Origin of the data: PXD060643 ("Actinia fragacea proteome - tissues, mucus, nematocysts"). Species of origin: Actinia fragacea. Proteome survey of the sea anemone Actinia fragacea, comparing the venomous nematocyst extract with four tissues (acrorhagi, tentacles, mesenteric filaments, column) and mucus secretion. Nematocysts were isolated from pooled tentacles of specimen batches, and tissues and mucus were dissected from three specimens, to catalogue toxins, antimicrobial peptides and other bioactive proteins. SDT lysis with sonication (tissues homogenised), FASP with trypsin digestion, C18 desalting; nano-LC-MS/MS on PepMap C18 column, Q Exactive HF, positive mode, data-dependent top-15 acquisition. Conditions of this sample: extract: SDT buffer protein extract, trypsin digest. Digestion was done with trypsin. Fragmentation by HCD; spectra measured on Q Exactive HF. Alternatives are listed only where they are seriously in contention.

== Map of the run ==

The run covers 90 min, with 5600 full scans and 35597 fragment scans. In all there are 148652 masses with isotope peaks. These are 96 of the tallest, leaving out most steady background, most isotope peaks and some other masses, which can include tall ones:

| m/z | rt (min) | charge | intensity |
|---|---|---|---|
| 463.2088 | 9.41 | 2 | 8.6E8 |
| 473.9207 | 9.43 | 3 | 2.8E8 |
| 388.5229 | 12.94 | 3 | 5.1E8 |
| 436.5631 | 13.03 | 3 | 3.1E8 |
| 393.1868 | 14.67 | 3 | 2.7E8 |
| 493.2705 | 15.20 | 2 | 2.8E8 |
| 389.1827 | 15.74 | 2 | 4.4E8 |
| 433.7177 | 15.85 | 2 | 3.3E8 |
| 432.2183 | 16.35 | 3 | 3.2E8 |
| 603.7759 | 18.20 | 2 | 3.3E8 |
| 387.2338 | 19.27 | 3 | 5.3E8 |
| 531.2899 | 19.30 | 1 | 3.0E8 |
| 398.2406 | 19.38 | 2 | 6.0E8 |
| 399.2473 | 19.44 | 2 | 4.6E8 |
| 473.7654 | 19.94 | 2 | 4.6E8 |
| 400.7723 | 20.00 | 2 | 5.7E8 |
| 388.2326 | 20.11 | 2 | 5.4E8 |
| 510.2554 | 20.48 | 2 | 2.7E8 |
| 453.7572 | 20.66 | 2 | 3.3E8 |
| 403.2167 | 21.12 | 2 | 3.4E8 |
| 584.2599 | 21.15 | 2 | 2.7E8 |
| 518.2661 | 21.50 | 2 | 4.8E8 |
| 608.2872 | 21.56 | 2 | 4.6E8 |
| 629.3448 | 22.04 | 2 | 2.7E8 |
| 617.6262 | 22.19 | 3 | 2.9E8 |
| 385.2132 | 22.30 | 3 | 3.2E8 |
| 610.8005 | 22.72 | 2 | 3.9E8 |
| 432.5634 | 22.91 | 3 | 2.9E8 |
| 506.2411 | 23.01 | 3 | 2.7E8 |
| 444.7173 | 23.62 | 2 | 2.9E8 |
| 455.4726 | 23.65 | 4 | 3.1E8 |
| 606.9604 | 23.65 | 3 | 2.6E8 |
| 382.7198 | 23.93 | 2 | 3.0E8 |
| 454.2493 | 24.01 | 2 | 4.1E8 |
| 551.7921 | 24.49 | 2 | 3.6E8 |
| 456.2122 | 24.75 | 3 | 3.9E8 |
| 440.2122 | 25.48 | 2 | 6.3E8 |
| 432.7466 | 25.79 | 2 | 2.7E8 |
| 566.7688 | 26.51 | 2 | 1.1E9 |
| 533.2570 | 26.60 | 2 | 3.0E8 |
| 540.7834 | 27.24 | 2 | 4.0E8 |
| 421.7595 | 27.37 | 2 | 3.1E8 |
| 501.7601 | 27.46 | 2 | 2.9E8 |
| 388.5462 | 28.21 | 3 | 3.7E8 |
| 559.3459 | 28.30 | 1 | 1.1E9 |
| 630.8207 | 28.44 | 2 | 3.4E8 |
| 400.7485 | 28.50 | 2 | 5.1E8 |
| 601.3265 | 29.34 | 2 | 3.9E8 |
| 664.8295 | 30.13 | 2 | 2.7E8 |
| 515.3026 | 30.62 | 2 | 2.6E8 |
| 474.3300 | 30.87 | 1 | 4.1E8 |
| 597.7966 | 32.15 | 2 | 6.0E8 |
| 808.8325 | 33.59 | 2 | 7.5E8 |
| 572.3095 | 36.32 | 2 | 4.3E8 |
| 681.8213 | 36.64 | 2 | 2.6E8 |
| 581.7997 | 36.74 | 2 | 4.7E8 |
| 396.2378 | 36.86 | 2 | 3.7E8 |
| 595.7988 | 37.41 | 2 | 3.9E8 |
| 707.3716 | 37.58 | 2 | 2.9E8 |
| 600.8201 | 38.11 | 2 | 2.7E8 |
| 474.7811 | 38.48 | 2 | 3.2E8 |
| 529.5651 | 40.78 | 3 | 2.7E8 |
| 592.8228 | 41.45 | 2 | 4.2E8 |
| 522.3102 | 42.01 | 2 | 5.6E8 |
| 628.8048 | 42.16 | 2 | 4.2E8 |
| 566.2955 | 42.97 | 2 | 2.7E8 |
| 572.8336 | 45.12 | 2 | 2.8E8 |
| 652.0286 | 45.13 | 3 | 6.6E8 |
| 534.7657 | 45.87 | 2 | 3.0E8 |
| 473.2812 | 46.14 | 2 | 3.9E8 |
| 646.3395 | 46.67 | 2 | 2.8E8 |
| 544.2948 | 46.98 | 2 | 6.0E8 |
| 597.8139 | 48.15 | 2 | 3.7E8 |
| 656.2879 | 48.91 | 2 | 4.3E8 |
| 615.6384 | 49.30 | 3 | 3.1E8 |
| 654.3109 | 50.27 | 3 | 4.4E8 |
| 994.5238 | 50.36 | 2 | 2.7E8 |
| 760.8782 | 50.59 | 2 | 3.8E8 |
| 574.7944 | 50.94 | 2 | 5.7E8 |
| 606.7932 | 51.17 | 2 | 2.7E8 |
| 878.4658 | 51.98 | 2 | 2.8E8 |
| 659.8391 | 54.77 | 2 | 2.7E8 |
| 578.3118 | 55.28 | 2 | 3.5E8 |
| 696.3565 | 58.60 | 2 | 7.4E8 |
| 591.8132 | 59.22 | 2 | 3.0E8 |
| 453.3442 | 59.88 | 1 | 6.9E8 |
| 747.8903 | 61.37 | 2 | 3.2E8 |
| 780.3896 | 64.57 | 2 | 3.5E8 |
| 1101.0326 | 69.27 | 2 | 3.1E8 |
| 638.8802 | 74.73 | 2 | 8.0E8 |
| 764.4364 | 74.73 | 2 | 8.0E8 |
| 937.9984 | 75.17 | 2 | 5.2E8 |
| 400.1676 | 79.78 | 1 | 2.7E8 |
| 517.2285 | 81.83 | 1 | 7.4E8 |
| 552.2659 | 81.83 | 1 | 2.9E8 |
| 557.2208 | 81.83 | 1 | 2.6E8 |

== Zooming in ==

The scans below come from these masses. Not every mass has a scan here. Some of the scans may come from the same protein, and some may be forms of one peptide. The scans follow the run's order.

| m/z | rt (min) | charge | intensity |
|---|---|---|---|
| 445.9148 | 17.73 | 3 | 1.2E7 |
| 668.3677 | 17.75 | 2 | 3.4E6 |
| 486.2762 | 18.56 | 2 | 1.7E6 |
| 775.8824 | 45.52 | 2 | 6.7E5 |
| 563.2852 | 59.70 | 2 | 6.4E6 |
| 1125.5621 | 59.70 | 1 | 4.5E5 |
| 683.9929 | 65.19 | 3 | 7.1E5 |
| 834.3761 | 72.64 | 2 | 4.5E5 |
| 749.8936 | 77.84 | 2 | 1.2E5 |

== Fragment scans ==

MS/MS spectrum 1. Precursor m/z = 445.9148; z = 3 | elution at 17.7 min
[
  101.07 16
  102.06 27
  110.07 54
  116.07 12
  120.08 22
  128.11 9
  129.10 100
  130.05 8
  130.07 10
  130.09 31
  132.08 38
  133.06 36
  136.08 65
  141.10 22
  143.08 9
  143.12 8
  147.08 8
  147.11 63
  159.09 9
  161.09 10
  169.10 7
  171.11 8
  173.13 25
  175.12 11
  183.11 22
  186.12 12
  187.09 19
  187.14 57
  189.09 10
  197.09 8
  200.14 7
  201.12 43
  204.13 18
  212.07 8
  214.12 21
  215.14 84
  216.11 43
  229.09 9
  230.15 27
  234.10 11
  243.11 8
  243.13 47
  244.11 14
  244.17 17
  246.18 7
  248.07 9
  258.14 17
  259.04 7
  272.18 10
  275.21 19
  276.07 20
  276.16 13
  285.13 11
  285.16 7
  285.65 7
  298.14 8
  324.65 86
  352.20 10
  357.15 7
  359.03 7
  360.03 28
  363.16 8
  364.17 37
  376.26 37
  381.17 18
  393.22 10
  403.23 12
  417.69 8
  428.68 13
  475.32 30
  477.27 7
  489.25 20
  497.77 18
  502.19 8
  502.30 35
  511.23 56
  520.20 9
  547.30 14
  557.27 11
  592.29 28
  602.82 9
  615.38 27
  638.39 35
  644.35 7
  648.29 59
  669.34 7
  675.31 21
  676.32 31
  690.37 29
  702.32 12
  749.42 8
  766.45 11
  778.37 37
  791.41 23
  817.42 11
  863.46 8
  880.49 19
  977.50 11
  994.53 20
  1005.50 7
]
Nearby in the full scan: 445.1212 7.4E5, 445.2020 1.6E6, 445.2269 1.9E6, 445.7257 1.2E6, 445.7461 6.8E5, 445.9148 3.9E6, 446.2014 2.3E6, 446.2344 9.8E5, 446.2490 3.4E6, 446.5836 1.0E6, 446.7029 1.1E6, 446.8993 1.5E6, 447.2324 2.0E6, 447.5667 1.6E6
Assigned peaks: y1 +K (147.11), y2 +K (275.21), y3 +T (376.26), y4 +V (475.32), y5 +Y (638.39), y6 +Q (766.45), y7 +N (880.49), y8 +N (994.53), y8^2 (497.77), y9^2 +V (547.30), b2 +LE (243.13), y1-18 (129.10), y1-17 (130.09), y6-17 (749.42), y7-17 (863.46), y8-17 (977.50), y8-17^2 (489.25), y10-18^2 (602.82), a2 (215.14), internal NNQ (357.15), imm Q (101.07), imm E (102.06), imm Y (136.08)
Possible identities:
#1 LEVNNQYVTKK	99%
Source protein: Aminopeptidase NAALADL1-like (LOC116296559, A0A6P8HYI6, Actinia tenebrosa)

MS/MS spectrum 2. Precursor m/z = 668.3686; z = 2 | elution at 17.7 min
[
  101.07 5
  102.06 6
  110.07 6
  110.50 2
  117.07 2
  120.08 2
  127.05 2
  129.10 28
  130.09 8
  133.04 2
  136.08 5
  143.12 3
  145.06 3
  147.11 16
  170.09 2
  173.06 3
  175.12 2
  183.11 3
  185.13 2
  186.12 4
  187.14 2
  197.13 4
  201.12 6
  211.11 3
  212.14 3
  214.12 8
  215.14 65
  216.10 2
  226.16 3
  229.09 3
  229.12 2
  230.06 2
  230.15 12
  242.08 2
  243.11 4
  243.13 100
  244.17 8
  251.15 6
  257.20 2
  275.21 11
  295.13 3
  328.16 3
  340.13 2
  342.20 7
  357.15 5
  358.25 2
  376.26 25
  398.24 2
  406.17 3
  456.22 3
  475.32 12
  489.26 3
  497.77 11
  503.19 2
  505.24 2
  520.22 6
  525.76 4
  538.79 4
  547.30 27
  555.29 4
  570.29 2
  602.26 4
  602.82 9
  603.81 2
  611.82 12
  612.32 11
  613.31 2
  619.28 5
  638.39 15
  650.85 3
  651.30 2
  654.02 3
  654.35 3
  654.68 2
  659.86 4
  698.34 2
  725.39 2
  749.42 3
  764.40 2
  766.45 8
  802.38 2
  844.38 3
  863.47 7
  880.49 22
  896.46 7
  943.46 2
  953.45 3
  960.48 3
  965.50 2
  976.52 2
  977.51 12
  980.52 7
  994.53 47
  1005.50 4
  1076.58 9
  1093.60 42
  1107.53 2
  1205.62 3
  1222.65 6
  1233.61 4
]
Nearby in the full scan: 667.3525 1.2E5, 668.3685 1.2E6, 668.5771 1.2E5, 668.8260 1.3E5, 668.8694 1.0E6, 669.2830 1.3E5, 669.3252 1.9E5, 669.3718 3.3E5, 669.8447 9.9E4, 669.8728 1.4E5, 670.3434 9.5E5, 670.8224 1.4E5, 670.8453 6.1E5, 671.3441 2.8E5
The same neutral mass as scan 1, at another charge and at about the same time. Recurring here: that scan's y3, y4, y5, y6, y7, y8, y8^2 and y9^2.
Assigned peaks: y1 +K (147.11), y2 +K (275.21), y3 +T (376.26), y4 +V (475.32), y5 +Y (638.39), y6 +Q (766.45), y7 +N (880.49), y8 +N (994.53), y8^2 (497.77), y9 +V (1093.60), y9^2 (547.30), y10 +E (1222.65), y10^2 (611.82), b2 +LE (243.13), b3 +V (342.20), b5 +NN (570.29), b6 +Q (698.34), b8 +YV (960.48), y1-18 (129.10), y1-17 (130.09), y2-18 (257.20), y3-18 (358.25), y6-17 (749.42), y7-17 (863.47), y8-18 (976.52), y8-17 (977.51), y8-17^2 (489.26), y9-17 (1076.58), y9-17^2 (538.79), y10-17 (1205.62), y10-18^2 (602.82), b7-17 (844.38), b8-17 (943.46), a2 (215.14), prec-17^2 (659.86), internal VT-18 (183.11), internal VN-28 (186.12), internal VT (201.12), internal EV-18 (211.11), internal TK-18 (212.14), internal VN (214.12), internal NN (229.09), internal EV (229.12), internal TK (230.15), internal NQ (243.11), internal VNN (328.16), internal NNQ (357.15), internal NQY (406.17), internal VNNQ (456.22), internal NQYV (505.24), internal NNQY (520.22), imm Q (101.07), imm E (102.06), imm Y (136.08)
Possible identities:
#1 LEVNNQYVTKK	99%
Source protein: Aminopeptidase NAALADL1-like (LOC116296559, A0A6P8HYI6, Actinia tenebrosa)

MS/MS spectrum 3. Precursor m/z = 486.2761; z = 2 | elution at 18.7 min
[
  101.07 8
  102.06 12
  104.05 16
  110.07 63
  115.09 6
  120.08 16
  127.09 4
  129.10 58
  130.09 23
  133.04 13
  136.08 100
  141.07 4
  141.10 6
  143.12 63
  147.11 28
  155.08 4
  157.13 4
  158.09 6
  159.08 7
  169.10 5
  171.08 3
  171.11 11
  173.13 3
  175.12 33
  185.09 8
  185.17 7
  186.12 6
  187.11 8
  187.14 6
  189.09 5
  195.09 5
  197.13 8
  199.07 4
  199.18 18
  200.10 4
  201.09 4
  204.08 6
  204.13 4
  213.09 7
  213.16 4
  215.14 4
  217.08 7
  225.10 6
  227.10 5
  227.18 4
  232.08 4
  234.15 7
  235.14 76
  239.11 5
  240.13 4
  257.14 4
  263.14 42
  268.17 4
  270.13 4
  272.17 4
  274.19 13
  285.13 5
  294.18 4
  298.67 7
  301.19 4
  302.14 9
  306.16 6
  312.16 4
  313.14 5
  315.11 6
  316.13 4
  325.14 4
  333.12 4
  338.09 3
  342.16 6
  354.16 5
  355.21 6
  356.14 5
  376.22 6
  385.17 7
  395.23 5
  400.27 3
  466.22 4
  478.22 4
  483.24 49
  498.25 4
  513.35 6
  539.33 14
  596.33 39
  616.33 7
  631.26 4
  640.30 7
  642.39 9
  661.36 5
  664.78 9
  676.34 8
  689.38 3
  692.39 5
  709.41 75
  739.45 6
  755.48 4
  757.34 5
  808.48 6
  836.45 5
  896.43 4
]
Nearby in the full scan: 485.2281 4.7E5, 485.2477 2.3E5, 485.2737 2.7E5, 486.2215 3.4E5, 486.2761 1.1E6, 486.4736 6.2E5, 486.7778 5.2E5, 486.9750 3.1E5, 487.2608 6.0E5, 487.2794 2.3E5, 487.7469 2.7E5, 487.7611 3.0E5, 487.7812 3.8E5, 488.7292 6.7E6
Assigned peaks: y1 +R (175.12), y4 +GNH (483.24), y5 +I (596.33), y5^2 (298.67), y6 +L (709.41), y6^2 (355.21), y7 +V (808.48), b2 +YV (263.14), b3 +L (376.22), y1-17 (158.09), y4-17 (466.22), y6-17 (692.39), a2 (235.14), internal IG-28 (143.12), internal IG (171.11), internal VL-28 (185.17), internal LI-28 (199.18), internal VL (213.16), internal LI (227.18), imm H (110.07), imm Y (136.08)
Possible identities:
#1 YVLIGNHR	95%
Source protein: Aminopeptidase NAALADL1-like (LOC116296559, A0A6P8HYI6, Actinia tenebrosa)

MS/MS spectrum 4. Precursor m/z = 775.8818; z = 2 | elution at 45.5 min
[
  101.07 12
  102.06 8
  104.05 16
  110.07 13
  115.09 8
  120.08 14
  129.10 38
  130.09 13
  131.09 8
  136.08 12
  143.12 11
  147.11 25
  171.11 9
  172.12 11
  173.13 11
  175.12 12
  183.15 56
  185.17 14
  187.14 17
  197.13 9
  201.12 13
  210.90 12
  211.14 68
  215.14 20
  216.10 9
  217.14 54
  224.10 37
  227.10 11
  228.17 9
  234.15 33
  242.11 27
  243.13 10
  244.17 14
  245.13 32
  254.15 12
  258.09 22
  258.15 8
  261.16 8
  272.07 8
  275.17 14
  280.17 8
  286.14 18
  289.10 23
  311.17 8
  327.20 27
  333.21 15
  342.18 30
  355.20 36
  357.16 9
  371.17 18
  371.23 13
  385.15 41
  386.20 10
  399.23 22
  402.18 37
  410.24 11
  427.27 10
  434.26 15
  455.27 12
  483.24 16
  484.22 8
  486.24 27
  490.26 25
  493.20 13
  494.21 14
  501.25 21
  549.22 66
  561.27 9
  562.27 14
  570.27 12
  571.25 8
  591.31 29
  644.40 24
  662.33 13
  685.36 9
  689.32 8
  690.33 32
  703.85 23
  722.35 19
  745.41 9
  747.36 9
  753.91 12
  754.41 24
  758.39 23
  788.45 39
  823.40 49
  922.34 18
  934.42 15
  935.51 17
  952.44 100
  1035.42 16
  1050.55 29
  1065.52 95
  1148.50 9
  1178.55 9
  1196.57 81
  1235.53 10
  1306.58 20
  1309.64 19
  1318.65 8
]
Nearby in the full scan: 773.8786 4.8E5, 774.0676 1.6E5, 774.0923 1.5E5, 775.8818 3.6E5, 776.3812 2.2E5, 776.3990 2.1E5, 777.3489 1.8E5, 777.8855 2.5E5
Assigned peaks: y1 +K (147.11), y2 +Q (275.17), y4 +SQ (490.26), y5 +T (591.31), y6 +M (722.35), y7 +T (823.40), y8 +E (952.44), y9 +I (1065.52), y10 +M (1196.57), y11 +L (1309.64), y12^2 +P (703.85), y13^2 +S (747.36), b3 +GSP (242.11), b4 +L (355.20), b5 +M (486.24), y1-18 (129.10), y1-17 (130.09), y2-17 (258.15), y3-17 (386.20), y8-18 (934.42), y10-18 (1178.55), b3-18 (224.10), a4 (327.20), internal PLM (342.18), internal PLMI (455.27), internal PLMIET (685.36), imm Q (101.07), imm E (102.06), imm M (104.05)
Possible identities:
#1 GSPLMIETMTSQQK	99%
Source protein: Glutamate carboxypeptidase 2 (LOC116299245, A0A6P8IDT3, Actinia tenebrosa)
Probably mixed in: MIASLLDDNDDSNK, charge 2, m/z 775.85; its peaks: b2 (245.13), y2 (261.16), y8 (922.34), y9 (1035.42), y10 (1148.50), y11 (1235.53), y12 (1306.58)

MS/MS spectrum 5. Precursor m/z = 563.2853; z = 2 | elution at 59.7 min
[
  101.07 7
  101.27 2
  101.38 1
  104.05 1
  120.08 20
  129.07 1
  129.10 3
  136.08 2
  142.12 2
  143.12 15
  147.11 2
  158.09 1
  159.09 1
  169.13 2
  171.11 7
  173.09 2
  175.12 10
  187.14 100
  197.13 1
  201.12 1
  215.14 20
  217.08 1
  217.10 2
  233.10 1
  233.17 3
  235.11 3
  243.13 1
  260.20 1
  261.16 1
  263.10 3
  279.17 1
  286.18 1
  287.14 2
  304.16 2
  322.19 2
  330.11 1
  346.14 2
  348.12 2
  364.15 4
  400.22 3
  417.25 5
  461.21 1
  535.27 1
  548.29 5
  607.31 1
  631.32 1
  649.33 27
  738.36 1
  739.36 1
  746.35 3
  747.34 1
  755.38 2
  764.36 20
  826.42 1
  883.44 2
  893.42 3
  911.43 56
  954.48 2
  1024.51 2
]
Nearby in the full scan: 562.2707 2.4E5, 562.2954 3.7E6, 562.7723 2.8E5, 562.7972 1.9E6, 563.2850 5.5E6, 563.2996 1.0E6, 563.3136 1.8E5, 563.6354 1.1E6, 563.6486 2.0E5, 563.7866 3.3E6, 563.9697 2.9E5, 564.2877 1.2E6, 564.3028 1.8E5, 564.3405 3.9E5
Assigned peaks: y1 +R (175.12), y2 +E (304.16), y3 +L (417.25), y4 +M (548.29), y5 +T (649.33), y6 +D (764.36), y7 +F (911.43), y8 +L (1024.51), b2 +TL (215.14), y1-17 (158.09), y2-17 (287.14), y3-17 (400.22), y5-18 (631.32), y6-18 (746.35), y6-17 (747.34), y7-18 (893.42), b2-18 (197.13), a2 (187.14), internal DT (217.08), internal TM (233.10), internal LF-28 (233.17), internal FD-28 (235.11), internal LE (243.13), internal LF (261.16), internal FD (263.10), internal DTM-18 (330.11), internal FDT-18 (346.14), internal DTM (348.12), internal FDT (364.15), internal DTML (461.21), imm M (104.05), imm F (120.08)
Possible identities:
#1 TLFDTMLER	99%
Source protein: Aminopeptidase NAALADL1-like (LOC116296559, A0A6P8HYI6, Actinia tenebrosa)

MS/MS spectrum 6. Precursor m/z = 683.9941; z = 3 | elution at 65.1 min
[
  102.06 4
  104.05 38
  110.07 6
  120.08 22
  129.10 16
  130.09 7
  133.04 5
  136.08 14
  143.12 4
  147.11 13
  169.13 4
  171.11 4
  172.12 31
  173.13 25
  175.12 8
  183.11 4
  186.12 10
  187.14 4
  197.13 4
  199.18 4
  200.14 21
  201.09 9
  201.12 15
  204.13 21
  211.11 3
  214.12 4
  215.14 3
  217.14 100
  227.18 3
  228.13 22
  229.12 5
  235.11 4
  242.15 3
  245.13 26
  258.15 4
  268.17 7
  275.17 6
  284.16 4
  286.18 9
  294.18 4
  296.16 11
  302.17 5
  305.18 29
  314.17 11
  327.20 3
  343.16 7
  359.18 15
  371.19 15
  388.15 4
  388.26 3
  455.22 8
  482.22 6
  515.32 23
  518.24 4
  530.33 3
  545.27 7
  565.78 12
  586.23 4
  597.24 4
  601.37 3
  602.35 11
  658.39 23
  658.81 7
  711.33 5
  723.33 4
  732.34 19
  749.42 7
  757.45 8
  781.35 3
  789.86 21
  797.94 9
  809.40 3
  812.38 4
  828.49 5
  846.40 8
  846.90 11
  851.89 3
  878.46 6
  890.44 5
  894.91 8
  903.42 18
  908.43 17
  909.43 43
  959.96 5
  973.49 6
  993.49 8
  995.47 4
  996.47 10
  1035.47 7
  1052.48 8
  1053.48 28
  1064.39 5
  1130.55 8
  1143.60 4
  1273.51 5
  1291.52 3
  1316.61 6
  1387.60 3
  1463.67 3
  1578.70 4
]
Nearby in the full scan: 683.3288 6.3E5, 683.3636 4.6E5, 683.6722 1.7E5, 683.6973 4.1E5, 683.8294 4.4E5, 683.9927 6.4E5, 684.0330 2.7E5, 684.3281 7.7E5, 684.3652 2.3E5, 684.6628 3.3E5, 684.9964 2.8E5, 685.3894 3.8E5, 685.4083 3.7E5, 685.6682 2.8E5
Assigned peaks: y1 +K (147.11), y2 +G (204.13), y3 +T (305.18), y5 +PL (515.32), y6 +S (602.35), y7 +F (749.42), y8 +E (878.46), y9 +D (993.49), y10 +H (1130.55), y10^2 (565.78), y12 +GE (1316.61), y12^2 (658.81), y13 +F (1463.67), y13^2 (732.34), y14 +D (1578.70), y14^2 (789.86), y15^2 +I (846.40), y16^2 +N (903.42), y17^2 +L (959.96), b2 +ML (245.13), b3 +N (359.18), y1-18 (129.10), y1-17 (130.09), y2-18 (186.12), y4-17^2 (201.12), y14-17^2 (781.35), y16-17^2 (894.91), a2 (217.14), internal LT-28 (187.14), internal LT-18 (197.13), internal LN-28 (200.14), internal LT (215.14), internal LN (228.13), internal ID (229.12), internal FS (235.11), internal NID (343.16), imm E (102.06), imm M (104.05), imm H (110.07), imm F (120.08), y15^2+i (846.90)
Possible identities:
#1 MLNIDFGEHDEFSPLTGK	99%
Source protein: Glucosidase 2 subunit beta (LOC116287952, A0A6P8HD93, Actinia tenebrosa)

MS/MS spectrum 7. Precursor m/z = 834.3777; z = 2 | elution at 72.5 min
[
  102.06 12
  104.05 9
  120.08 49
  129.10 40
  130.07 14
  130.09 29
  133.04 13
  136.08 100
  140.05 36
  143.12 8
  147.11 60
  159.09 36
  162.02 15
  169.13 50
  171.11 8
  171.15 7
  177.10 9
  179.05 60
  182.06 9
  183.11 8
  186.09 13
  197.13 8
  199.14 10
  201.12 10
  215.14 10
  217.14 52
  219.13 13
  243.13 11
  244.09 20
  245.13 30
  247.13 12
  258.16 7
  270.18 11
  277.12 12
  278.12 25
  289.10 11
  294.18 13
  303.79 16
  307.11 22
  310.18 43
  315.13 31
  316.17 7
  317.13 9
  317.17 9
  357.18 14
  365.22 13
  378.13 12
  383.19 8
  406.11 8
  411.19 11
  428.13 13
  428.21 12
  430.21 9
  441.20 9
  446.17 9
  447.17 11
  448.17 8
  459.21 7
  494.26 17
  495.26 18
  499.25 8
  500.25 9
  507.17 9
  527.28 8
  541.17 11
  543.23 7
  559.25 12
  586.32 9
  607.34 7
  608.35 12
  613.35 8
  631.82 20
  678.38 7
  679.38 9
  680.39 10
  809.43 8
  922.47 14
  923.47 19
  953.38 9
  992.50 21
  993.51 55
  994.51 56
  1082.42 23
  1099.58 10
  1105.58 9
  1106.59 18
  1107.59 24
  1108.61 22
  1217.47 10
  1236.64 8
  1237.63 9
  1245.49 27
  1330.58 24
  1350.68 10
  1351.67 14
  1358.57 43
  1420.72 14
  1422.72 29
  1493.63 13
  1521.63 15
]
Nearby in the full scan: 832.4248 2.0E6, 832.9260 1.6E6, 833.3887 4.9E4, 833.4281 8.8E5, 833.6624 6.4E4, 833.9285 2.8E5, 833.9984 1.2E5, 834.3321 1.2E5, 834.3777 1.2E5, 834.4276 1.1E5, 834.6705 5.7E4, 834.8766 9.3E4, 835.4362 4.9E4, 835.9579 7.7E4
Assigned peaks: y1 +K (147.11), y2 +Y (310.18), y4 +YL (586.32), y8 (1099.58), y9^2 +Y (631.82), b3 +C[+39.9949]FD (406.11), b7 (953.38), b8 +E (1082.42), b9 +Y (1245.49), b10 +L (1358.57), b11 +Y (1521.63), y1-18 (129.10), y1-17 (130.09), a10 (1330.58), a11 (1493.63), imm E (102.06), imm F (120.08), imm Y (136.08)
Possible identities:
#1 C[+39.9949]FDYIDREYLYK	65%
Source protein: Glucosidase 2 subunit beta (LOC116287952, A0A6P8HD93, Actinia tenebrosa), if the peptide is right

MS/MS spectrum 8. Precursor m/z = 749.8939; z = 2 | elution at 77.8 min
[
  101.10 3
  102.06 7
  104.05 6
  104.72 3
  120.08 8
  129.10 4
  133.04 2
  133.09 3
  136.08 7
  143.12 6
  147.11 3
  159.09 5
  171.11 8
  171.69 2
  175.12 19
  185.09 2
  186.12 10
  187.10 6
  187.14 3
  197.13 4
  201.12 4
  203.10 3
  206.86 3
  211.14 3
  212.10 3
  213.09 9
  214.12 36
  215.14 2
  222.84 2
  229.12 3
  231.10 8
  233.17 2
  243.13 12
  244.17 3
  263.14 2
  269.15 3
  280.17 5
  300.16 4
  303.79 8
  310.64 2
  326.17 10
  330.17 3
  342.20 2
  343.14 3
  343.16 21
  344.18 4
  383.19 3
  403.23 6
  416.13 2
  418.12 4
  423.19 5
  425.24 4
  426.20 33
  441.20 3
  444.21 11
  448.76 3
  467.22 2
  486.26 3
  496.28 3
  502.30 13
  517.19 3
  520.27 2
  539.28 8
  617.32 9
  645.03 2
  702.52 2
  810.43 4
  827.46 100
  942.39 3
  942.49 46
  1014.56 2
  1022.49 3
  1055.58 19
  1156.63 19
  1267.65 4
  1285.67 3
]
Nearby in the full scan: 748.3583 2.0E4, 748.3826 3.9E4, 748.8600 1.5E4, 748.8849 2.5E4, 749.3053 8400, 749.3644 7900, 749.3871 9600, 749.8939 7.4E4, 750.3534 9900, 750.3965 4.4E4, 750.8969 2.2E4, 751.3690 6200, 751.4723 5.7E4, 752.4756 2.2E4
Assigned peaks: y1 +R (175.12), y3 +LD (403.23), y4 +V (502.30), y5 +D (617.32), y7 +PL (827.46), y8 +D (942.49), y9 +L (1055.58), y10 +T (1156.63), y11 +E (1285.67), b2 +[+43.0058]-GL (214.12), b3 +E (343.16), b4 +T (444.21), y7-17 (810.43), y11-18 (1267.65), b4-18 (426.20), b5-18 (539.28), a2 (186.12), internal DP-28 (185.09), internal TL-28 (187.14), internal TL-18 (197.13), internal LD-28 (201.12), internal ET-28 (203.10), internal PL (211.14), internal DP (213.09), internal TL (215.14), internal LD (229.12), internal ET (231.10), internal LE (243.13), internal LDP (326.17), internal TLD (330.17), internal LET (344.18), internal PLDV (425.24), internal DPLD (441.20), imm E (102.06)
Possible identities:
#1 [+43.0058]-GLETLDPLDVLDR	85%
Source protein: Uncharacterized protein LOC116291913 (LOC116291913, A0A6P8HGN3, Actinia tenebrosa)

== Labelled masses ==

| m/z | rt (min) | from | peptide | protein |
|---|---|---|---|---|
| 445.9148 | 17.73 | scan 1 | LEVNNQYVTKK | Aminopeptidase NAALADL1-like (A0A6P8HYI6) |
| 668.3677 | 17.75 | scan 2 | LEVNNQYVTKK | Aminopeptidase NAALADL1-like (A0A6P8HYI6) |
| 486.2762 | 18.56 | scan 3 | YVLIGNHR | Aminopeptidase NAALADL1-like (A0A6P8HYI6) |
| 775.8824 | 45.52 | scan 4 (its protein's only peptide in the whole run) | GSPLMIETMTSQQK | Glutamate carboxypeptidase 2 (A0A6P8IDT3) (rests on one peptide) |
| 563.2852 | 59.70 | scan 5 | TLFDTMLER | Aminopeptidase NAALADL1-like (A0A6P8HYI6) |
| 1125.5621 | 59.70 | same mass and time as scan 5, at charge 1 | TLFDTMLER | Aminopeptidase NAALADL1-like (A0A6P8HYI6) |
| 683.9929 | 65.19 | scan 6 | MLNIDFGEHDEFSPLTGK | Glucosidase 2 subunit beta (A0A6P8HD93) |
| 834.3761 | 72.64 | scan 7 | C[+39.9949]FDYIDREYLYK (uncertain) | Glucosidase 2 subunit beta (A0A6P8HD93), if the peptide is right |
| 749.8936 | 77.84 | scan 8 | [+43.0058]-GLETLDPLDVLDR | Uncharacterized protein LOC116291913 (A0A6P8HGN3) |

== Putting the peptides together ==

- Scans 1, 2, 3 and 5: 3 peptides of Aminopeptidase NAALADL1-like (LOC116296559, A0A6P8HYI6, Actinia tenebrosa). These scans cover residues 113-123, 141-148 and 260-268 of its 415 residues.